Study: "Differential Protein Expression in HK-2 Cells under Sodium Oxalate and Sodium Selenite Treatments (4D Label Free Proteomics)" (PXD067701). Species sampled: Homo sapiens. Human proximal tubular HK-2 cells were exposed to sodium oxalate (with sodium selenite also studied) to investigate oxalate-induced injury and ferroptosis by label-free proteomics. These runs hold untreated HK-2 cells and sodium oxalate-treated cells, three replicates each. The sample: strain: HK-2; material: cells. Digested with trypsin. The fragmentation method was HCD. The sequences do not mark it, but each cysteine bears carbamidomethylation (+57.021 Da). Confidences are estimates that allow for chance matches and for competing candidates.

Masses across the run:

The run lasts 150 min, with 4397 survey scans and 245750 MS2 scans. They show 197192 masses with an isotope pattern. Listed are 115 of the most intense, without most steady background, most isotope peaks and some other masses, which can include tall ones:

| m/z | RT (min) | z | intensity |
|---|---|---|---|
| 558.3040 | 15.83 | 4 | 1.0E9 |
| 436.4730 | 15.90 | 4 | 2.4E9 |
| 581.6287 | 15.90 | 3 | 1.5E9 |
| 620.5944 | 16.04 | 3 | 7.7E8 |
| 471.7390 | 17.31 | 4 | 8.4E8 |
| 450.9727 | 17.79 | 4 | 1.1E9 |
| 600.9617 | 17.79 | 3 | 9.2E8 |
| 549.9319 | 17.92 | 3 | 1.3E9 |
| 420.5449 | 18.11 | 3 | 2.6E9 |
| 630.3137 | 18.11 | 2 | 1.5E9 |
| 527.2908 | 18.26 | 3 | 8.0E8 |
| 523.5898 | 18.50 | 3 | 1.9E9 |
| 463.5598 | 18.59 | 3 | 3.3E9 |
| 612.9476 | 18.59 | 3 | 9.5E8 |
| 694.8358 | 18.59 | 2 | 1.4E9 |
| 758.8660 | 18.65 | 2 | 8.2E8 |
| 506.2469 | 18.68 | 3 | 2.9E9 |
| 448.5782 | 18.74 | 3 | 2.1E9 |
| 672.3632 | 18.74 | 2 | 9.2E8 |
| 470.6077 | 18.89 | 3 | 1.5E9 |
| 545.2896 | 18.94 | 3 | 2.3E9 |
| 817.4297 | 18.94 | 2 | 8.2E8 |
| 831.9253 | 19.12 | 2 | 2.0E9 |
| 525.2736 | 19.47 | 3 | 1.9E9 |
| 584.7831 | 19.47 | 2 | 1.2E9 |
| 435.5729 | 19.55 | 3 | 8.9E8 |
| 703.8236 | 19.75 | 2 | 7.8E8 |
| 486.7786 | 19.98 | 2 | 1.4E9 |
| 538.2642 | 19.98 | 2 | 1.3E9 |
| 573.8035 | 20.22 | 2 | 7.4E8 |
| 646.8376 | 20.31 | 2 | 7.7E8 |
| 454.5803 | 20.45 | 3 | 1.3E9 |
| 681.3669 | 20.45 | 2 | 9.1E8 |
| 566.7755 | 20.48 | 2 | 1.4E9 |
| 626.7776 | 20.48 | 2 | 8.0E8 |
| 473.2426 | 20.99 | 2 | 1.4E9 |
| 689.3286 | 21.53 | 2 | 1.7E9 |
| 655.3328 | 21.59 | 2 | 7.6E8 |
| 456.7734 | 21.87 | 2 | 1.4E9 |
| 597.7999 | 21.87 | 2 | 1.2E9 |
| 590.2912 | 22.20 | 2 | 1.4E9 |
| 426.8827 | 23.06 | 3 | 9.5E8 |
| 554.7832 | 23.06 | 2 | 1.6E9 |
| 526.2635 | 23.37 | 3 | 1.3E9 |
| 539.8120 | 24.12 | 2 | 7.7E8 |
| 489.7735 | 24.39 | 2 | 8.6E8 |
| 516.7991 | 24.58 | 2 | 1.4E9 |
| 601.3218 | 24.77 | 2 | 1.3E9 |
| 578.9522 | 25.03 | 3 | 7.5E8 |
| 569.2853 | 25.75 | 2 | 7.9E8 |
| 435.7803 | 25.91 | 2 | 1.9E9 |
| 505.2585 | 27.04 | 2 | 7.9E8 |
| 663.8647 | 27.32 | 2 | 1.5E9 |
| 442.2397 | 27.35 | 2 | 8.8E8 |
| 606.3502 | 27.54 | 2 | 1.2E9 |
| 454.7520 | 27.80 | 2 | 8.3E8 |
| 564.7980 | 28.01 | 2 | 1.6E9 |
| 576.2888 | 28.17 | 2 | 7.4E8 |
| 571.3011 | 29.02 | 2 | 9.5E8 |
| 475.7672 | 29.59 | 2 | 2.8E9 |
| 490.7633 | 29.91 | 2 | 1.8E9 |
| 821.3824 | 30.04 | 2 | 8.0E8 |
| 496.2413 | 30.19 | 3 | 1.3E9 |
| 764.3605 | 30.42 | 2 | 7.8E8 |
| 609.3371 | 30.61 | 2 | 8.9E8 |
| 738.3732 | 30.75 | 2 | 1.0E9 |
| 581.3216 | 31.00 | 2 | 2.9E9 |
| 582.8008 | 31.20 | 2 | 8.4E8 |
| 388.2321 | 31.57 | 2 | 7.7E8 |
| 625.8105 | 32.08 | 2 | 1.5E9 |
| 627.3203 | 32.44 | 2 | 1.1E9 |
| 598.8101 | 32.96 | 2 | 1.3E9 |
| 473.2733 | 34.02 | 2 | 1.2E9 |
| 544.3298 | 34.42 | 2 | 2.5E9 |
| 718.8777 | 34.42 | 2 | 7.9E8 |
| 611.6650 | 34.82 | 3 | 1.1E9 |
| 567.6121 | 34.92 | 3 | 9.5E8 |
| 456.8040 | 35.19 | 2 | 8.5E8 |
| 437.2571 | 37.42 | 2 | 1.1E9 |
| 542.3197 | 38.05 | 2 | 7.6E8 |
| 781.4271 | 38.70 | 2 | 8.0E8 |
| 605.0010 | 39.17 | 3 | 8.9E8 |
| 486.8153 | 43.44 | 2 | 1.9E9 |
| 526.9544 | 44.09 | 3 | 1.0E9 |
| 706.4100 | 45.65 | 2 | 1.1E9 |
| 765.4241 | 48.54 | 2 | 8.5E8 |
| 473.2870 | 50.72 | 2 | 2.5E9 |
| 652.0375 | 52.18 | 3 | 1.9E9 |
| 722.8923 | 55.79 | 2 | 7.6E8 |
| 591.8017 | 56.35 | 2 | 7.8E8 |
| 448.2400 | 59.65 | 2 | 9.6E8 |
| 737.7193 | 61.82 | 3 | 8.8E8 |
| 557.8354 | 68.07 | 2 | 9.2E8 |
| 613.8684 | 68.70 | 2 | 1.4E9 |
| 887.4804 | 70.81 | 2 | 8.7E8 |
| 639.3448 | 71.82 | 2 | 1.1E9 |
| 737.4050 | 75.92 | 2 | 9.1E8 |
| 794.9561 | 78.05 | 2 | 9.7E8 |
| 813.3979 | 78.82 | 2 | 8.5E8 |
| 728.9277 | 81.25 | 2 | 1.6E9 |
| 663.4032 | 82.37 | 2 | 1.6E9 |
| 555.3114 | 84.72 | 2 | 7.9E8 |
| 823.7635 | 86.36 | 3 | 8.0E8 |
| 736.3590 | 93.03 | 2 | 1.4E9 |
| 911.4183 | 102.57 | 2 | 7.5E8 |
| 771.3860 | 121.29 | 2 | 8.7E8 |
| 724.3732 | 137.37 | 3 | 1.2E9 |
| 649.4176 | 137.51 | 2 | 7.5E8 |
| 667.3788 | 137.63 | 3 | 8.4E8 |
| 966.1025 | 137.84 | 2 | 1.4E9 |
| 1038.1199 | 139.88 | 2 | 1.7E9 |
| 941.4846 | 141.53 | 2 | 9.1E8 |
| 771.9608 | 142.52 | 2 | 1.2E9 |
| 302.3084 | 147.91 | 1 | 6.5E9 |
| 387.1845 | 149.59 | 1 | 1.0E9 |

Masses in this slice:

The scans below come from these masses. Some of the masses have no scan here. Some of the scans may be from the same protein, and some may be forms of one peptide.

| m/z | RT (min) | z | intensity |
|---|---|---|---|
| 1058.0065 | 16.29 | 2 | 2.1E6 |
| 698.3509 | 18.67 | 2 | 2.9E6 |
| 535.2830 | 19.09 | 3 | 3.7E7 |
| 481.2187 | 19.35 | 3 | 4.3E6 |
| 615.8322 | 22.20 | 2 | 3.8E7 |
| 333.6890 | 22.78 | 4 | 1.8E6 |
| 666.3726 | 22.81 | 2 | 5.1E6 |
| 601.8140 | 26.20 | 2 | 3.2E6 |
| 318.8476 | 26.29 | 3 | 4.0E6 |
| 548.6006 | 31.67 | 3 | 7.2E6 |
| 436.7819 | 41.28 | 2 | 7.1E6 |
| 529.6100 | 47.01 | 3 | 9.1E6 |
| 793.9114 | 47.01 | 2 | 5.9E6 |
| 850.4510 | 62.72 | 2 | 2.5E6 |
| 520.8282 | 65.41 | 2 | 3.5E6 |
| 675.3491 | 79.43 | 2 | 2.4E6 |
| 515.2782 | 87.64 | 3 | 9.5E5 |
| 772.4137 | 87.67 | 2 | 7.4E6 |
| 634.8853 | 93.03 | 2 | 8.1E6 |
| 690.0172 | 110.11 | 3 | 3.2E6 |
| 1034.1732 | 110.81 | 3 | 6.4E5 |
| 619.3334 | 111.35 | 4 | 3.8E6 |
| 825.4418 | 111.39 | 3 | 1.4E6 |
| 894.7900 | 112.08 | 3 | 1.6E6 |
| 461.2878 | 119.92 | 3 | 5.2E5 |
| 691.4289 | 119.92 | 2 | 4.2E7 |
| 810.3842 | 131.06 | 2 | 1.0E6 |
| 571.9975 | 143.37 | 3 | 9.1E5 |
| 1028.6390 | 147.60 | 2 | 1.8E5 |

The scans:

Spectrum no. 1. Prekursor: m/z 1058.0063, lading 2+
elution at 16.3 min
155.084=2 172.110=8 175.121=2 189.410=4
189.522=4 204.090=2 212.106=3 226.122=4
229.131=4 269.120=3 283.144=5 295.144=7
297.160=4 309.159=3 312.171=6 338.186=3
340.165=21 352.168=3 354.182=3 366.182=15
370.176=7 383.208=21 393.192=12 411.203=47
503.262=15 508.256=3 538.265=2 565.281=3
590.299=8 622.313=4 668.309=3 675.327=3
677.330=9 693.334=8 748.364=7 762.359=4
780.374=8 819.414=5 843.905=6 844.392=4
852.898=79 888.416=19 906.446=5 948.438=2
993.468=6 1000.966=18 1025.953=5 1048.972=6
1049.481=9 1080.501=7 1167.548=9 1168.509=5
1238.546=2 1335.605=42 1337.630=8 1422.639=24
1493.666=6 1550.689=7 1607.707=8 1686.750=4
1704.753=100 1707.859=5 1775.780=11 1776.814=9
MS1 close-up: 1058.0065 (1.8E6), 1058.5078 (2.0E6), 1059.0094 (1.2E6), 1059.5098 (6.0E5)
Candidates:
1) GGPGAAPGGASPASSSSAASSPSSGR (secure)
Fragment annotation: 175.121 y1+, 503.262 y5+, 590.299 y6+, 677.330 y7+, 748.364 y8+, 819.414 y9+, 906.446 y10+, 993.468 y11+, 1080.501 y12+, 1167.548 y13+, 1238.546 y14+, 1335.605 y15+, 668.309 y15++, 1422.639 y16+, 1493.666 y17+, 1550.689 y18+, 1607.707 y19+, 1704.753 y20+, 852.898 y20++, 1775.780 y21+, 888.416 y21++, 1000.966 y24++, 212.106 b3+, 269.120 b4+, 340.165 b5+, 411.203 b6+, 508.256 b7+, 565.281 b8+, 693.334 b10+, 780.374 b11+, 948.438 b13+, 1686.750 y20-H2O+, 843.905 y20-H2O++, 844.392 y20-NH3++, 393.192 b6-H2O+, 675.327 b10-H2O+, 762.359 b11-H2O+, 312.171 a5+, 383.208 a6+, 1048.972 parent-H2O++, 1049.481 parent-NH3++, 226.122 internal-PGA, 283.144 internal-GPGA, 297.160 internal-PGAA, 370.176 internal-PGGAS

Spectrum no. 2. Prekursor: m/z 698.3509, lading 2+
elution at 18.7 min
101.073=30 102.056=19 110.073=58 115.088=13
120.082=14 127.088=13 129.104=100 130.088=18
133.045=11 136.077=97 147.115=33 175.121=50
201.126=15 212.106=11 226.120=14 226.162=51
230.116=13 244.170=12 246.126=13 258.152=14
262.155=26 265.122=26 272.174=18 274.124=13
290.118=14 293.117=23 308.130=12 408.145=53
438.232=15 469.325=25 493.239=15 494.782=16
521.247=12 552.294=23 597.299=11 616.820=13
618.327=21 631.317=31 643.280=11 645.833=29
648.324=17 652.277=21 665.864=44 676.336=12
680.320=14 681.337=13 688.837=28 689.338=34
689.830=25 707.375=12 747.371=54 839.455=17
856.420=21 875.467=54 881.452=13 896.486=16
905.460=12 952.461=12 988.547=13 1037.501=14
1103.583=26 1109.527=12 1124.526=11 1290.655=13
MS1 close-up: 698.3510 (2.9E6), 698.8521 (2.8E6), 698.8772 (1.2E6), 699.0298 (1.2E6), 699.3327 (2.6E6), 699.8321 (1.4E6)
Candidates:
1) YEDIKENLESR (secure)
Fragment annotation: 175.121 y1+, 262.155 y2+, 618.327 y5+, 747.371 y6+, 875.467 y7+, 988.547 y8+, 494.782 y8++, 1103.583 y9+, 552.294 y9++, 616.820 y10++, 293.117 b2+, 408.145 b3+, 631.317 b5-H2O+, 265.122 a2+, 689.338 parent-H2O++, 689.830 parent-NH3++, 102.056 imm(E), 136.077 imm(Y)

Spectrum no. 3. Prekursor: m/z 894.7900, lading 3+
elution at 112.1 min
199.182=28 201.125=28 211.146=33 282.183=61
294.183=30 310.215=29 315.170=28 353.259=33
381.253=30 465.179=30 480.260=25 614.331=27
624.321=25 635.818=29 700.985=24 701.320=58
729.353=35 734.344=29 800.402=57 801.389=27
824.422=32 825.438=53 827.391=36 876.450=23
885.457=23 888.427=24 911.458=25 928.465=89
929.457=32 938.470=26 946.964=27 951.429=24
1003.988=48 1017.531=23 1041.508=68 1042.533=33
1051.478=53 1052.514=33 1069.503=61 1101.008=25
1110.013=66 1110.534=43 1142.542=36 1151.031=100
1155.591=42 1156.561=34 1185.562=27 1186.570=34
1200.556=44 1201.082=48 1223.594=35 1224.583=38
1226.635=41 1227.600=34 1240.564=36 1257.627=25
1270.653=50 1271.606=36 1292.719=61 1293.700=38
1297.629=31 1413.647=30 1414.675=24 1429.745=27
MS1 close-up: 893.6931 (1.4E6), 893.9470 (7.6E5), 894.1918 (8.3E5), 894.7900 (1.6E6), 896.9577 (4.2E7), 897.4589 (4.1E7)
Candidates: not identified

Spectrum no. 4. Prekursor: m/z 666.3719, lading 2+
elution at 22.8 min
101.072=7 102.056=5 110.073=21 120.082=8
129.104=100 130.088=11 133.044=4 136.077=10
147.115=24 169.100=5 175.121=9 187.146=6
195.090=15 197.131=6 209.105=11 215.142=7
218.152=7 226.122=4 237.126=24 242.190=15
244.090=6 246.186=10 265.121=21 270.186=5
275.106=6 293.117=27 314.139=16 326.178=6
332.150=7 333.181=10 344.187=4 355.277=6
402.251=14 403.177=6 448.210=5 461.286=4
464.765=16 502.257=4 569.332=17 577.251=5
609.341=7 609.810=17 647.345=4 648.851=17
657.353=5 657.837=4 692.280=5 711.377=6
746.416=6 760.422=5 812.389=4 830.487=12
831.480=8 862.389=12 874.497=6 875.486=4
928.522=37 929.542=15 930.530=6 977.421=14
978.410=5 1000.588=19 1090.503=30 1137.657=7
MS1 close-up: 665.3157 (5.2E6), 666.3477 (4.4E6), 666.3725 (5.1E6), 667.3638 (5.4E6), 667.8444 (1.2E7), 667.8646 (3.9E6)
Candidates:
1) GHHAVSLLDGGLR (secure)
Fragment annotation: 175.121 y1+, 402.251 y4+, 830.487 y8+, 929.542 y9+, 1000.588 y10+, 1137.657 y11+, 569.332 y11++, 195.090 b2+, 332.150 b3+, 502.257 b5+, 314.139 b3-H2O+, 110.073 imm(H)

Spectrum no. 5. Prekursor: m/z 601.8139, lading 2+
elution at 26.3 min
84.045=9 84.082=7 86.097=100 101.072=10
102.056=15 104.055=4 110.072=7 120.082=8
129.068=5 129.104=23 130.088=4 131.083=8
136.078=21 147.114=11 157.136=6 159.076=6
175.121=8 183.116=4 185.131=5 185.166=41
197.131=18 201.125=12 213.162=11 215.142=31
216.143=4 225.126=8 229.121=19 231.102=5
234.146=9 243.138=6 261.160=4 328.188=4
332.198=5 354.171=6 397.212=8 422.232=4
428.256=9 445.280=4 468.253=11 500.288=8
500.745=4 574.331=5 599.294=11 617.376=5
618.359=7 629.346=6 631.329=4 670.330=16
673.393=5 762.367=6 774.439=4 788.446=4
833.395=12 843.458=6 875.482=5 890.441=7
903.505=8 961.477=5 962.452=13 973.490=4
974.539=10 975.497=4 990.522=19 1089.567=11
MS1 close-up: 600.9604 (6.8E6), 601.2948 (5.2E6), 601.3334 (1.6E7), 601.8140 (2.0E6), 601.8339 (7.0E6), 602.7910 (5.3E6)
Candidates:
1) IAQQMMPEVR (favoured)
Fragment annotation: 175.121 y1+, 500.288 y4+, 631.329 y5+, 762.367 y6+, 185.131 b2+, 500.745 y8-H2O++, 157.136 a2+, 84.045 imm(E-H2O), 86.097 imm(L/I), 101.072 imm(Q), 102.056 imm(E), 104.055 imm(M)

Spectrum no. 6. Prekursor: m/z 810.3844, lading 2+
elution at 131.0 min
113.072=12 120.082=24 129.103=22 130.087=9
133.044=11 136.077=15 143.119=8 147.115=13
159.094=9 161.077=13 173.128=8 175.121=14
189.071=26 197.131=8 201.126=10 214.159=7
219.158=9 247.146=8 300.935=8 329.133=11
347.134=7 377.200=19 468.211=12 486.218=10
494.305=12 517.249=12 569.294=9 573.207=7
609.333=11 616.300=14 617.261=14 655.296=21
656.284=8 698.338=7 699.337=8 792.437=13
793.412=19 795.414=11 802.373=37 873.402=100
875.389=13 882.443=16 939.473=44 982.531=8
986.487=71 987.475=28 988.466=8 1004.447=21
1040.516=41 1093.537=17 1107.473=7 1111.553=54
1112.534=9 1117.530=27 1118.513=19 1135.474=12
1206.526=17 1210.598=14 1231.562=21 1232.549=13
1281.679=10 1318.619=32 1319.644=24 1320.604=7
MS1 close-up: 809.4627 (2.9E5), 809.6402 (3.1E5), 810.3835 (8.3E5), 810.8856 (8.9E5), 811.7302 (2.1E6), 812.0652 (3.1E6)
Candidates:
1) GMLSNMIAFYDMAR (secure)
Fragment annotation: 175.121 y1+, 377.200 y3+, 655.296 y5+, 802.373 y6+, 873.402 y7+, 986.487 y8+, 1117.530 y9+, 1231.562 y10+, 1318.619 y11+, 189.071 b2+, 161.077 a2+, 120.082 imm(F), 136.077 imm(Y)

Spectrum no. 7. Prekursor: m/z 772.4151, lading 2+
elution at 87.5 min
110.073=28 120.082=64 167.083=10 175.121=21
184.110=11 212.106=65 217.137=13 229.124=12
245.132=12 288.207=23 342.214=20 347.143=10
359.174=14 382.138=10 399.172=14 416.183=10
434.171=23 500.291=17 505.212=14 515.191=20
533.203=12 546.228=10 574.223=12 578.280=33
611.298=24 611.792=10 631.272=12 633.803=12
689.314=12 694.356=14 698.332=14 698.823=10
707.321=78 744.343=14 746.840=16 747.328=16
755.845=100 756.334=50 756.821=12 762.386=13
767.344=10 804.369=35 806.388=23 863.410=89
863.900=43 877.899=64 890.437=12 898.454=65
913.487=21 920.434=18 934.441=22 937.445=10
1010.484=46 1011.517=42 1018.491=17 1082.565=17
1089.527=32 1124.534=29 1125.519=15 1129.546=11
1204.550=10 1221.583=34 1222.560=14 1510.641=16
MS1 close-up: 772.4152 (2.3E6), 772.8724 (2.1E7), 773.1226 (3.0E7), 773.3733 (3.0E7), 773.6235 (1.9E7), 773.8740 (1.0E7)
Candidates:
1) LDLIAQQMMPEVR (probable)
Fragment annotation: 175.121 y1+, 500.291 y4+, 762.386 y6+, 890.437 y7+, 1018.491 y8+, 1089.527 y9+, 229.124 b2+, 913.487 b8+

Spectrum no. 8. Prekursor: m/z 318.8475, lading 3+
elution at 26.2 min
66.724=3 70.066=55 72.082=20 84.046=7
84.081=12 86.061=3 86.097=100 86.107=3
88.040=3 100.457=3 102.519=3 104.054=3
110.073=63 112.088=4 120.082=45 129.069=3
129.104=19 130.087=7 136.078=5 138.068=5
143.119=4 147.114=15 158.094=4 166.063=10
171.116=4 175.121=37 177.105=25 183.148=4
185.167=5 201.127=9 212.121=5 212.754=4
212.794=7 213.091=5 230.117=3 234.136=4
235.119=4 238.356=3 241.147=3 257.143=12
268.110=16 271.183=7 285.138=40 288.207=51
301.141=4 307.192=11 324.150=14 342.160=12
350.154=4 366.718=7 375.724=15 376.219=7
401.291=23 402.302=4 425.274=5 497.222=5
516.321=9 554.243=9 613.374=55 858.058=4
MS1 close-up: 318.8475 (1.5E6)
Candidates:
1) GFHPDLLR (secure)
Fragment annotation: 175.121 y1+, 288.207 y2+, 401.291 y3+, 516.321 y4+, 613.374 y5+, 307.192 y5++, 375.724 y6++, 342.160 b3+, 554.243 b5+, 158.094 y1-NH3+, 271.183 y2-NH3+, 366.718 y6-H2O++, 324.150 b3-H2O+, 177.105 a2+, 213.091 internal-PD, 257.143 internal-FH-CO, 285.138 internal-FH, 497.222 internal-FHPD, 70.066 imm(P), 86.097 imm(L/I), 88.040 imm(D), 110.073 imm(H), 112.088 imm(R-NH3), 120.082 imm(F)

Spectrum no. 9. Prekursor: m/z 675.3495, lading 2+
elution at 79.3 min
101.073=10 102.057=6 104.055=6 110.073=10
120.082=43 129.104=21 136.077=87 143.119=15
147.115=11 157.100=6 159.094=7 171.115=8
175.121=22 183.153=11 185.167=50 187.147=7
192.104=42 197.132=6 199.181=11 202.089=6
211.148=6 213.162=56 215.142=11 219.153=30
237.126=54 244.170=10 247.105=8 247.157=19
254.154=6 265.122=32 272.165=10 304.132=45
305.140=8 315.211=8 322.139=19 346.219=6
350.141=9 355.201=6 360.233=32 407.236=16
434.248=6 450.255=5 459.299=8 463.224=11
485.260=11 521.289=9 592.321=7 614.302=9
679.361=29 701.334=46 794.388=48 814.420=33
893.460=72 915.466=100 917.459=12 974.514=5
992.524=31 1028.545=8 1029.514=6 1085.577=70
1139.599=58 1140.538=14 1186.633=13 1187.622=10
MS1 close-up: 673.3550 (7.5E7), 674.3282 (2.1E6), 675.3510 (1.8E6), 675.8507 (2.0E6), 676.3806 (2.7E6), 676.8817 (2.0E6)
Candidates:
1) YTGITLSEYFR (secure)
Fragment annotation: 175.121 y1+, 485.260 y3+, 614.302 y4+, 701.334 y5+, 814.420 y6+, 915.466 y7+, 1028.545 y8+, 1085.577 y9+, 1186.633 y10+, 265.122 b2+, 322.139 b3+, 304.132 b3-H2O+, 237.126 a2+, 143.119 internal-GI-CO, 171.115 internal-GI, 187.147 internal-IT-CO, 197.132 internal-IT-H2O, 215.142 internal-IT, 254.154 internal-TGI-H2O, 272.165 internal-TGI, 102.057 imm(E), 120.082 imm(F), 136.077 imm(Y)

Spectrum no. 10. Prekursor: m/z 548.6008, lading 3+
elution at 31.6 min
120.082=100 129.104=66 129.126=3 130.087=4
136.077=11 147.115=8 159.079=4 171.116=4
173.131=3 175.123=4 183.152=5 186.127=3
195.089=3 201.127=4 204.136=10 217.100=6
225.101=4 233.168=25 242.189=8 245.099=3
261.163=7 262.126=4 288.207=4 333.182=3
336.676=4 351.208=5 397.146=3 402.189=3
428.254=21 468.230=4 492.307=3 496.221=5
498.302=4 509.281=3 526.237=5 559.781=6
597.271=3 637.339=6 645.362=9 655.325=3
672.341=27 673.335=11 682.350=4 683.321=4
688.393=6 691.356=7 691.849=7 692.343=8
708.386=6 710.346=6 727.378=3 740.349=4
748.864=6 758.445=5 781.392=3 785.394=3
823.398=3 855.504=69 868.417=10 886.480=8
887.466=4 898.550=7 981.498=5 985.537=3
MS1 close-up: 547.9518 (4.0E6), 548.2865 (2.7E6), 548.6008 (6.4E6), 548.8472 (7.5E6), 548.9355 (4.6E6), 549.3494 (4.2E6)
Candidates:
1) FNYTHICAGASAFGK (secure)
Fragment annotation: 147.115 y1+, 204.136 y2+, 351.208 y3+, 509.281 y5+, 637.339 y7+, 868.417 y9+, 981.498 y10+, 559.781 y11++, 748.864 y14++, 262.126 b2+, 526.237 b4+, 129.104 y1-H2O+, 130.087 y1-NH3+, 186.127 y2-H2O+, 691.356 y8-NH3+, 683.321 y13-NH3++, 740.349 y14-NH3++, 245.099 b2-NH3+, 402.189 internal-ICAG, 120.082 imm(F), 136.077 imm(Y)

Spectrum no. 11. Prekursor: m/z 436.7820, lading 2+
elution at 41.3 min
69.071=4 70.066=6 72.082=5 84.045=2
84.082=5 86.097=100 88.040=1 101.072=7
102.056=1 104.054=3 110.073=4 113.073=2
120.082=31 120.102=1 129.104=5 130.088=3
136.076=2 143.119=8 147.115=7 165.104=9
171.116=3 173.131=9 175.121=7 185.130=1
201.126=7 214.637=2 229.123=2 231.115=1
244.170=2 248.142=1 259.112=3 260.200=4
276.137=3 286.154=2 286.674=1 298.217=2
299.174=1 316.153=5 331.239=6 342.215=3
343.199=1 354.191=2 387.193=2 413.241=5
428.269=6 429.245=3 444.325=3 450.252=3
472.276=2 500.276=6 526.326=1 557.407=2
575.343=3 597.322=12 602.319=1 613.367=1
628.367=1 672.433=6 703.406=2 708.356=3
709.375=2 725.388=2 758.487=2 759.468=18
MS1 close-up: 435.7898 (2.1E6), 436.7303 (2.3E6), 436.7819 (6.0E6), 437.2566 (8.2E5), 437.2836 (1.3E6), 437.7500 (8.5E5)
Candidates:
1) ISDIIAIK (secure)
Fragment annotation: 147.115 y1+, 260.200 y2+, 331.239 y3+, 444.325 y4+, 557.407 y5+, 672.433 y6+, 759.468 y7+, 201.126 b2+, 316.153 b3+, 429.245 b4+, 613.367 b6+, 129.104 y1-H2O+, 130.088 y1-NH3+, 173.131 a2+, 428.269 parent-NH3++, 185.130 internal-IA, 229.123 internal-DI, 298.217 internal-IIA, 84.082 imm(K-NH3), 86.097 imm(L/I), 88.040 imm(D)

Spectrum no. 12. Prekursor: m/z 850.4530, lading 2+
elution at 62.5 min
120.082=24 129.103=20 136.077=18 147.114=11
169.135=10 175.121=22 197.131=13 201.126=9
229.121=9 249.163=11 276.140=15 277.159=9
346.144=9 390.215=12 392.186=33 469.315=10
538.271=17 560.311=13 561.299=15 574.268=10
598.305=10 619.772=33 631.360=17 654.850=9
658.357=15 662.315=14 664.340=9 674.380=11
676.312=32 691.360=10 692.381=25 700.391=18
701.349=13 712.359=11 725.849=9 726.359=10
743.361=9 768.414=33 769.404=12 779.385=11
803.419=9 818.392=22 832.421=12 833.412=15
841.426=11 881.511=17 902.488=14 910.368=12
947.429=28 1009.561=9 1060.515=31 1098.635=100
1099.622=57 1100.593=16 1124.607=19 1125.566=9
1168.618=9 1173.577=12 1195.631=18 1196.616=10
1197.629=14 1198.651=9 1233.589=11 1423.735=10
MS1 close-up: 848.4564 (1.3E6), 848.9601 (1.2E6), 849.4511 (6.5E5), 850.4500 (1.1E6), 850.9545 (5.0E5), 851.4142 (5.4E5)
Candidates:
1) LYDLADQLHAAVGASR (secure)
Fragment annotation: 175.121 y1+, 390.215 y4+, 560.311 y6+, 631.360 y7+, 768.414 y8+, 881.511 y9+, 1009.561 y10+, 1124.607 y11+, 1195.631 y12+, 598.305 y12++, 654.850 y13++, 1423.735 y14+, 712.359 y14++, 277.159 b2+, 392.186 b3+, 249.163 a2+, 841.426 parent-H2O++, 136.077 imm(Y)

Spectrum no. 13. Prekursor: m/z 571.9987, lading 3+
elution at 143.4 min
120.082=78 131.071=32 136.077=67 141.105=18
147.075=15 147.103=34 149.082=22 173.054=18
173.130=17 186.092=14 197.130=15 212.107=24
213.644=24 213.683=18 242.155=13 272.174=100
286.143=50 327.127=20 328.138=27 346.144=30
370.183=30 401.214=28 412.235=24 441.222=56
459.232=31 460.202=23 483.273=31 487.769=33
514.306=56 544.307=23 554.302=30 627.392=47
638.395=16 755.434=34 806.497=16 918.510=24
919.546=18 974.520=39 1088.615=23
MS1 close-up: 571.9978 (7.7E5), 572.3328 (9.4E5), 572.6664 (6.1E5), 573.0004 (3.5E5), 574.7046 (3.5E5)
Candidates:
1) DGLVLQGLYQLLEPR (secure)
Fragment annotation: 272.174 y2+, 401.214 y3+, 514.306 y4+, 627.392 y5+, 755.434 y6+, 918.510 y7+, 1088.615 y9+, 173.054 b2+, 286.143 b3+, 136.077 imm(Y)

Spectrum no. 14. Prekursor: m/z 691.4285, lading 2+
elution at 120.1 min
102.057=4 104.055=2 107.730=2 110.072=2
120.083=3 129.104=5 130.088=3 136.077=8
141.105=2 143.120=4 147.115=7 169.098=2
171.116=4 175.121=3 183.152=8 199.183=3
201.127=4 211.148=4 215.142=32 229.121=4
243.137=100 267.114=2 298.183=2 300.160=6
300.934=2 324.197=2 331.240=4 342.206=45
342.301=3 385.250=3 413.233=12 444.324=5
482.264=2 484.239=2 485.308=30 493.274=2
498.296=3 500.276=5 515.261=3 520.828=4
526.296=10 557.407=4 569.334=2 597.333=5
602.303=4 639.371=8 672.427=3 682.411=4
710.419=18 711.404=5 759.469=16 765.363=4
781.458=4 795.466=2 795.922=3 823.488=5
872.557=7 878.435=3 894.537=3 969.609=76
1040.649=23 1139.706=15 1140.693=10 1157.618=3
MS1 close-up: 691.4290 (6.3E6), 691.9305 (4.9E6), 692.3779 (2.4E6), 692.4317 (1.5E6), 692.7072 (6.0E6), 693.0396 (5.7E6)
Relative to scan 11, this peptide measures about 509.29 Da heavier. Shared peaks include that scan's y1+, y3+, y4+, y5+ and y7+. Shifted by that mass: scan 11's b2+ to 710.419 (b7+ here).
Candidates:
1) LEVAPISDIIAIK (secure)
Fragment annotation: 147.115 y1+, 331.240 y3+, 444.324 y4+, 557.407 y5+, 759.469 y7+, 872.557 y8+, 969.609 y9+, 485.308 y9++, 1040.649 y10+, 520.828 y10++, 1139.706 y11+, 243.137 b2+, 342.206 b3+, 710.419 b7+, 129.104 y1-H2O+, 130.088 y1-NH3+, 324.197 b3-H2O+, 215.142 a2+, 141.105 internal-AP-CO, 143.120 internal-VA-CO, 169.098 internal-AP, 171.116 internal-VA, 183.152 internal-PI-CO, 201.127 internal-IS, 211.148 internal-PI, 229.121 internal-EV, 300.160 internal-EVA, 526.296 internal-PISDI, 102.057 imm(E)

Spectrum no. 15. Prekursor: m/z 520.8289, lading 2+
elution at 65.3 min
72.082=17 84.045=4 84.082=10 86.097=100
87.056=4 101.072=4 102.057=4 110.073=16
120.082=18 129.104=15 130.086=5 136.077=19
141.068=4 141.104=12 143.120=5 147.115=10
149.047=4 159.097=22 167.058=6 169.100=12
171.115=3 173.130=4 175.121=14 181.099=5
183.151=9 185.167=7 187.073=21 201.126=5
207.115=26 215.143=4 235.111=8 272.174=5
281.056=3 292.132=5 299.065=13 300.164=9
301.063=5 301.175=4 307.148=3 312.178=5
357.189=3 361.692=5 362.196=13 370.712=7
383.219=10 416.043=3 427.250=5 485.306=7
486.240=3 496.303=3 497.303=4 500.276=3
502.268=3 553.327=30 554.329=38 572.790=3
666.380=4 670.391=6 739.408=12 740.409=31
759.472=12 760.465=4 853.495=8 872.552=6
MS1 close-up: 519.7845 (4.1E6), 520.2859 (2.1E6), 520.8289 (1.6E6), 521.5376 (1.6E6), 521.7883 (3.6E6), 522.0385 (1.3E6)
Relative to scan 14, the neutral mass is about 341.20 Da lighter. The peaks in common include scan 14's y1+, y7+, y8+ and y9++.
Candidates:
1) APISDIIAIK (favoured)
Fragment annotation: 147.115 y1+, 759.472 y7+, 872.552 y8+, 485.306 y9++, 169.100 b2+, 129.104 y1-H2O+, 130.086 y1-NH3+, 141.104 a2+, 84.082 imm(K-NH3), 86.097 imm(L/I)

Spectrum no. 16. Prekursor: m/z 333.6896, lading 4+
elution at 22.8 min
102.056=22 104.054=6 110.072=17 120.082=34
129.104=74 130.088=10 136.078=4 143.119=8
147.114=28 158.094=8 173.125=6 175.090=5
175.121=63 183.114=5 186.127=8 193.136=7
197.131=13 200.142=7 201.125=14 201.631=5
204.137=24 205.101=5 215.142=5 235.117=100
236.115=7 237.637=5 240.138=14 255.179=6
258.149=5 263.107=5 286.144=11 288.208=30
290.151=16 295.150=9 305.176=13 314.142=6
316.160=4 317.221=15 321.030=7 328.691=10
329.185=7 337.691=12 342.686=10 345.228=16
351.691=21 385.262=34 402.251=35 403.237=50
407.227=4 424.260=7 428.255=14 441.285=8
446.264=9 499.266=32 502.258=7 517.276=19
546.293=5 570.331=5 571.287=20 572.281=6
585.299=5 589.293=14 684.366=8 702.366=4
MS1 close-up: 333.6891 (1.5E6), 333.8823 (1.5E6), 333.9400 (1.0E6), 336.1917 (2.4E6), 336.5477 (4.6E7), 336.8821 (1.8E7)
Same neutral mass as scan 4, in a different charge state and at about the same time. The peaks in common include scan 4's b5+, y1+ and y4+.
Candidates:
1) GHHAVSLLDGGLR (secure)
Fragment annotation: 175.121 y1+, 288.208 y2+, 345.228 y3+, 402.251 y4+, 201.631 y4++, 517.276 y5+, 502.258 b5+, 589.293 b6+, 295.150 b6++, 702.366 b7+, 351.691 b7++, 158.094 y1-NH3+, 499.266 y5-H2O+, 407.227 y8-NH3++, 314.142 b3-H2O+, 571.287 b6-H2O+, 286.144 b6-H2O++, 684.366 b7-H2O+, 342.686 b7-H2O++, 329.185 parent-H2O++++, 240.138 internal-AVS-H2O, 258.149 internal-AVS, 110.072 imm(H)

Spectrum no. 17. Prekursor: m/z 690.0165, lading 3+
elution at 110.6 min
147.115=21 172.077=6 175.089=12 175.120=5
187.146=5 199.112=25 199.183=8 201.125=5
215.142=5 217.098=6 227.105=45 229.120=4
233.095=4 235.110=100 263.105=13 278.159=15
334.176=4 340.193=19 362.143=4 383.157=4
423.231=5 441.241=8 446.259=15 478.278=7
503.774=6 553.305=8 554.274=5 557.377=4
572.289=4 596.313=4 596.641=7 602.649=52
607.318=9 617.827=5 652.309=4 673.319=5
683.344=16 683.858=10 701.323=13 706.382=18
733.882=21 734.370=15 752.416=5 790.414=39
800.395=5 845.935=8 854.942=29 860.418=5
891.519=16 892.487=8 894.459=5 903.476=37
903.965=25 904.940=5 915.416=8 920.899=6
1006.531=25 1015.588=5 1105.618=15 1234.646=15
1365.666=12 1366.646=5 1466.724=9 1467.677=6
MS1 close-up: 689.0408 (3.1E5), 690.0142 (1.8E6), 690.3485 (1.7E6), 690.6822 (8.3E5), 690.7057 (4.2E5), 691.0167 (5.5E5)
Candidates:
1) DFPELTMEVDGKVESIMK (secure)
Fragment annotation: 147.115 y1+, 278.159 y2+, 478.278 y4+, 607.318 y5+, 706.382 y6+, 891.519 y8+, 446.259 y8++, 1006.531 y9+, 503.774 y9++, 1105.618 y10+, 553.305 y10++, 1234.646 y11+, 617.827 y11++, 1365.666 y12+, 683.344 y12++, 1466.724 y13+, 733.882 y13++, 790.414 y14++, 854.942 y15++, 903.476 y16++, 602.649 y16+++, 263.105 b2+, 845.935 y15-H2O++, 894.459 y16-H2O++, 673.319 b12-NH3++, 235.110 a2+, 187.146 internal-LT-CO, 199.112 internal-PE-CO, 201.125 internal-SI, 215.142 internal-LT, 227.105 internal-PE, 229.120 internal-EV, 340.193 internal-PEL, 362.143 internal-TME, 441.241 internal-PELT, 701.323 internal-PELTME

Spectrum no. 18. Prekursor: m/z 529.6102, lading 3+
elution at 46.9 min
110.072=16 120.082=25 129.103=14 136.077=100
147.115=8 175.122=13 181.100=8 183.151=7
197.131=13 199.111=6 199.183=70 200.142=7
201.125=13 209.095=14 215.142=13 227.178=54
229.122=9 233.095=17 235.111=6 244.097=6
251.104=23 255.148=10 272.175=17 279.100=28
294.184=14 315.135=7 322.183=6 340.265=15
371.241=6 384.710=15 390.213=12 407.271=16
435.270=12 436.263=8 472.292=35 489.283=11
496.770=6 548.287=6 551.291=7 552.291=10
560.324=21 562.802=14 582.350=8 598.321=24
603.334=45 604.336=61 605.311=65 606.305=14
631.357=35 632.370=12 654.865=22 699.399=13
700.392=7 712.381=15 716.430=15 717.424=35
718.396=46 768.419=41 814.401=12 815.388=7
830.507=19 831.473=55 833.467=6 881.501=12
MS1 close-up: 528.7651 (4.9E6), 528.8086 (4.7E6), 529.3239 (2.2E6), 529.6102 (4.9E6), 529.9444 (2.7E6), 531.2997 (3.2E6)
Against scan 12, the neutral mass is about 113.08 Da lighter. Recurring here: that scan's y1+, y4+, y6+, y7+, y8+, y9+ and y13++. Shifted by that mass: that scan's b3+ to 279.100 (b2+ here).
Candidates:
1) YDLADQLHAAVGASR (secure)
Fragment annotation: 175.122 y1+, 390.213 y4+, 489.283 y5+, 560.324 y6+, 631.357 y7+, 768.419 y8+, 384.710 y8++, 881.501 y9+, 562.802 y11++, 598.321 y12++, 654.865 y13++, 712.381 y14++, 279.100 b2+, 496.770 y10-NH3++, 251.104 a2+, 315.135 internal-ADQ, 110.072 imm(H), 136.077 imm(Y)

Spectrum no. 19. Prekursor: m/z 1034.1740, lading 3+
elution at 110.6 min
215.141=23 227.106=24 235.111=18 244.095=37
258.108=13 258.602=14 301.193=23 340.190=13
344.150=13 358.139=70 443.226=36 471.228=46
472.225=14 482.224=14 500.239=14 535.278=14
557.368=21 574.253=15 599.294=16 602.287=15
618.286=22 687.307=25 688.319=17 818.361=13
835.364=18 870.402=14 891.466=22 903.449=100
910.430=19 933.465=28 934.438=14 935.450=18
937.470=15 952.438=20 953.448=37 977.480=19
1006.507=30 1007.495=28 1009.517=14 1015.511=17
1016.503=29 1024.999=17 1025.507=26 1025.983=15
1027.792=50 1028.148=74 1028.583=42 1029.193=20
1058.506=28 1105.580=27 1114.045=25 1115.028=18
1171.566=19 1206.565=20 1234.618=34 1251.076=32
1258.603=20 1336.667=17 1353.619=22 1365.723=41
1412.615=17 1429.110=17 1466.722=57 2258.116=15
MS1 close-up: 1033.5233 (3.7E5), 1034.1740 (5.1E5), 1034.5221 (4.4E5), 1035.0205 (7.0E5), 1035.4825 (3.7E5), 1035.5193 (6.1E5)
Candidates:
1) GNEM[Oxidation]SEVLRDFPELTMEVDGKVESIMK at M+1 (uncertain)
2) GN[Deamidated]EM[Oxidation]SEVLRDFPELTMEVDGKVESIMK (outside chance)
Either deamidation, or the instrument picked a heavier isotope.
Fragment annotation, taking the likeliest candidate: 1006.507 y9+, 1105.580 y10+, 1234.618 y11+, 1466.722 y13+, 903.449 y16++, 574.253 b10++, 1025.507 y18-H2O++, 1025.983 y18-NH3++, 687.307 b12-H2O++, 1028.148 parent-NH3+++

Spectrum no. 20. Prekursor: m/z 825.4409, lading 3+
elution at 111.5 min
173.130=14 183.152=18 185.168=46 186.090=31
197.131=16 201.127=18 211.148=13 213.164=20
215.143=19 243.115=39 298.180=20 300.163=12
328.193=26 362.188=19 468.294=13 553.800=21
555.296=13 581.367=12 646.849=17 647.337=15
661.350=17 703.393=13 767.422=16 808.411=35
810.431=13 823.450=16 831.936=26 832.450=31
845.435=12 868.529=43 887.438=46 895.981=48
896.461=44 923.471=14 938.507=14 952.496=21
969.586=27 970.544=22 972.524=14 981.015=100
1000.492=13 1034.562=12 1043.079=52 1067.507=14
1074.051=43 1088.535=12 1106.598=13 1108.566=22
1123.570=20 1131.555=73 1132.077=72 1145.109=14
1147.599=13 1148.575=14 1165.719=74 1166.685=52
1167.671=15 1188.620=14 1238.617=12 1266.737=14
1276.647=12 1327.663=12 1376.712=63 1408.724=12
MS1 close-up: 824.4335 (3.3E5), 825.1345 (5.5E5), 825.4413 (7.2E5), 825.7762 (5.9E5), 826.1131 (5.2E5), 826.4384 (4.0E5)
Candidates:
1) VLDWGLQEQLWPHMEALRPR (probable)
Fragment annotation: 1106.598 y9+, 553.800 y9++, 646.849 y10++, 703.393 y11++, 767.422 y12++, 831.936 y13++, 895.981 y14++, 952.496 y15++, 981.015 y16++, 1074.051 y17++, 1131.555 y18++, 213.164 b2+, 328.193 b3+, 887.438 y14-NH3++, 972.524 y16-NH3++, 923.471 b8-H2O+, 185.168 a2+

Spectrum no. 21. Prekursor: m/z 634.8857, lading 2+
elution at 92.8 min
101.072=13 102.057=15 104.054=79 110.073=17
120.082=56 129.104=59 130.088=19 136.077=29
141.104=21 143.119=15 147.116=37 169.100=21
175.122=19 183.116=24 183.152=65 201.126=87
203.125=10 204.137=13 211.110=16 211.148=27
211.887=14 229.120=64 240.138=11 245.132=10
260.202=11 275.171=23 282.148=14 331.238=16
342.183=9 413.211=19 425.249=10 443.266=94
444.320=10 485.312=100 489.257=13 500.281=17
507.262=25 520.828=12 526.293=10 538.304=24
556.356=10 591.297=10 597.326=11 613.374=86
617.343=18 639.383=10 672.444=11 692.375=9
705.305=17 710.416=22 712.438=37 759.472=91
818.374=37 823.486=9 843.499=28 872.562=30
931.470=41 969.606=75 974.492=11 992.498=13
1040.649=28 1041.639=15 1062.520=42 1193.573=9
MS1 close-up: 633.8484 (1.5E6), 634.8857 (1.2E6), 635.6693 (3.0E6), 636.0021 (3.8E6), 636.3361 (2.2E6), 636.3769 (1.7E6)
Compared with scan 14, the neutral mass is about 113.09 Da lighter. Shared peaks include that scan's y3+, y4+, y7+, y8+, y9+, y9++, y10+ and y10++. Moved by the same mass: scan 14's b3+ to 229.120 (b2+ here), b7+ to 597.326 (b6+ here).
Candidates:
1) EVAPISDIIAIK (secure)
Fragment annotation: 147.116 y1+, 260.202 y2+, 331.238 y3+, 444.320 y4+, 672.444 y6+, 759.472 y7+, 872.562 y8+, 969.606 y9+, 485.312 y9++, 1040.649 y10+, 520.828 y10++, 229.120 b2+, 597.326 b6+, 129.104 y1-H2O+, 130.088 y1-NH3+, 211.110 b2-H2O+, 282.148 b3-H2O+, 102.057 a1+, 201.126 a2+, 413.211 internal-PISD, 526.293 internal-PISDI, 639.383 internal-PISDII

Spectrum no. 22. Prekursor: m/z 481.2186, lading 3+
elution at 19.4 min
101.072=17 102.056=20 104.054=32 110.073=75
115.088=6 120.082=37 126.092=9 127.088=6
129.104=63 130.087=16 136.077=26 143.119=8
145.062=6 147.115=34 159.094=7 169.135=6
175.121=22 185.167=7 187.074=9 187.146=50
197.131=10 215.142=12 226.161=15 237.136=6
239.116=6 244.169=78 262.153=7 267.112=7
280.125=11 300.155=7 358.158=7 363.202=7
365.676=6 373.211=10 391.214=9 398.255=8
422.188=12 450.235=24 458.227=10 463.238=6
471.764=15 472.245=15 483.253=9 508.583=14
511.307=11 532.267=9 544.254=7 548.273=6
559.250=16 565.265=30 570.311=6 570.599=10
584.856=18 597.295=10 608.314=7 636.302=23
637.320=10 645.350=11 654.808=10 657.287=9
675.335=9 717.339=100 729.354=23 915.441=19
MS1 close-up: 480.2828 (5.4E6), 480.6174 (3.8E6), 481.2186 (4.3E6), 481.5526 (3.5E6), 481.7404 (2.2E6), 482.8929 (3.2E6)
Candidates:
1) GYHVSMMADSTSR (secure)
Fragment annotation: 175.121 y1+, 262.153 y2+, 363.202 y3+, 450.235 y4+, 565.265 y5+, 636.302 y6+, 358.158 b3+, 544.254 b5+, 657.287 b6-H2O+, 104.054 imm(M), 110.073 imm(H), 136.077 imm(Y)

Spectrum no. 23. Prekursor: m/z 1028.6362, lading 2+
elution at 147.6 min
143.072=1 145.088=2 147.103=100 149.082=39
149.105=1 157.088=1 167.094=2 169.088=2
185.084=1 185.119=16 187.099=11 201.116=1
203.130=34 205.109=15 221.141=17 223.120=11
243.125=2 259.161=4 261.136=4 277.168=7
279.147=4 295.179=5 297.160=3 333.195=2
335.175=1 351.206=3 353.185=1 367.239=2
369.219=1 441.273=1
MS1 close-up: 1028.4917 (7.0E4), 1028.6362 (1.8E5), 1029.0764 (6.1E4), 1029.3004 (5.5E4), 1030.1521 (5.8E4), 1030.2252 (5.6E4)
Candidates: unassigned

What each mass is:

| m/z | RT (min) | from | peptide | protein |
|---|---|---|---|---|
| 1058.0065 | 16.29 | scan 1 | GGPGAAPGGASPASSSSAASSPSSGR | KLF16 |
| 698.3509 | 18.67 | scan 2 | YEDIKENLESR | MPST |
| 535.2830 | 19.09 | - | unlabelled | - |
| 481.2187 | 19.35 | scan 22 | GYHVSMMADSTSR | ATP6V1A |
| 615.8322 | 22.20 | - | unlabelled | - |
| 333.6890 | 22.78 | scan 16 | GHHAVSLLDGGLR | MPST |
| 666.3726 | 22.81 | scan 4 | GHHAVSLLDGGLR | MPST |
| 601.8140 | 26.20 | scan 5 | IAQQMMPEVR (uncertain) | ATP6V1E1, if the peptide is right |
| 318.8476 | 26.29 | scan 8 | GFHPDLLR | KLF16 |
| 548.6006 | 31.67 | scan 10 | FNYTHICAGASAFGK | ETFA |
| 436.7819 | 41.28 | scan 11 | ISDIIAIK | ETFA |
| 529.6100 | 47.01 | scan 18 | YDLADQLHAAVGASR | ETFA |
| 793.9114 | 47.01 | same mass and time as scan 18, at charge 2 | YDLADQLHAAVGASR | ETFA |
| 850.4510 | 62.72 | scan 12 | LYDLADQLHAAVGASR | ETFA |
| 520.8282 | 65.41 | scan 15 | APISDIIAIK (uncertain) | ETFA, if the peptide is right |
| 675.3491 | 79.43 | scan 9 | YTGITLSEYFR | ATP6V1A |
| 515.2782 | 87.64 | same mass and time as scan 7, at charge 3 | LDLIAQQMMPEVR | ATP6V1E1 |
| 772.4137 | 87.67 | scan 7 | LDLIAQQMMPEVR | ATP6V1E1 |
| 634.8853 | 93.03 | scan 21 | EVAPISDIIAIK | ETFA |
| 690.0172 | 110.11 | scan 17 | DFPELTMEVDGKVESIMK | ATP6V1A |
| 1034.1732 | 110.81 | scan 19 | GNEM[Oxidation]SEVLRDFPELTMEVDGKVESIMK at M+1 (uncertain) | ATP6V1A, if the peptide is right |
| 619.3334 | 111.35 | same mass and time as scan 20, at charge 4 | VLDWGLQEQLWPHMEALRPR | ISYNA1 |
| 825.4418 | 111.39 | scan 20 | VLDWGLQEQLWPHMEALRPR | ISYNA1 |
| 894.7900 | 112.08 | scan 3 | unlabelled | - |
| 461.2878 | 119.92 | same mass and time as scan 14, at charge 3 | LEVAPISDIIAIK | ETFA |
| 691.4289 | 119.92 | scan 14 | LEVAPISDIIAIK | ETFA |
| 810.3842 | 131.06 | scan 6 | GMLSNMIAFYDMAR | ATP6V1A |
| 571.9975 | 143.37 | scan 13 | DGLVLQGLYQLLEPR | ATP6V1E1 |
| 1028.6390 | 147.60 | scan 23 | unlabelled | - |

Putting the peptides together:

- Scans 1 and 8: 2 peptides of Krueppel-like factor 16 (KLF16, Q9BXK1). These scans cover residues 89-114 and 211-218 of its 252 residues.
- Scans 2, 4 and 16: 2 peptides of 3-mercaptopyruvate sulfurtransferase (MPST, P25325). These scans cover residues 121-133 and 166-176 of its 297 residues.
- Scans 6, 9, 17 and 22: 4 peptides of V-type proton ATPase catalytic subunit A (ATP6V1A, P38606). These scans cover residues 290-307, 328-338, 341-353 and 539-552 of its 617 residues. Scan 19 may belong here too.
- Scans 7 and 13: 2 peptides of V-type proton ATPase subunit E 1 (ATP6V1E1, P36543). These scans cover residues 117-131 and 200-212 of its 226 residues. Scan 5 may belong here too.
- Scans 10, 11, 12, 14, 18 and 21: 6 peptides of Electron transfer flavoprotein subunit alpha, mitochondrial (ETFA, P13804). These scans cover residues 103-117, 127-139 and 234-249 of its 333 residues. Scan 15 may belong here too.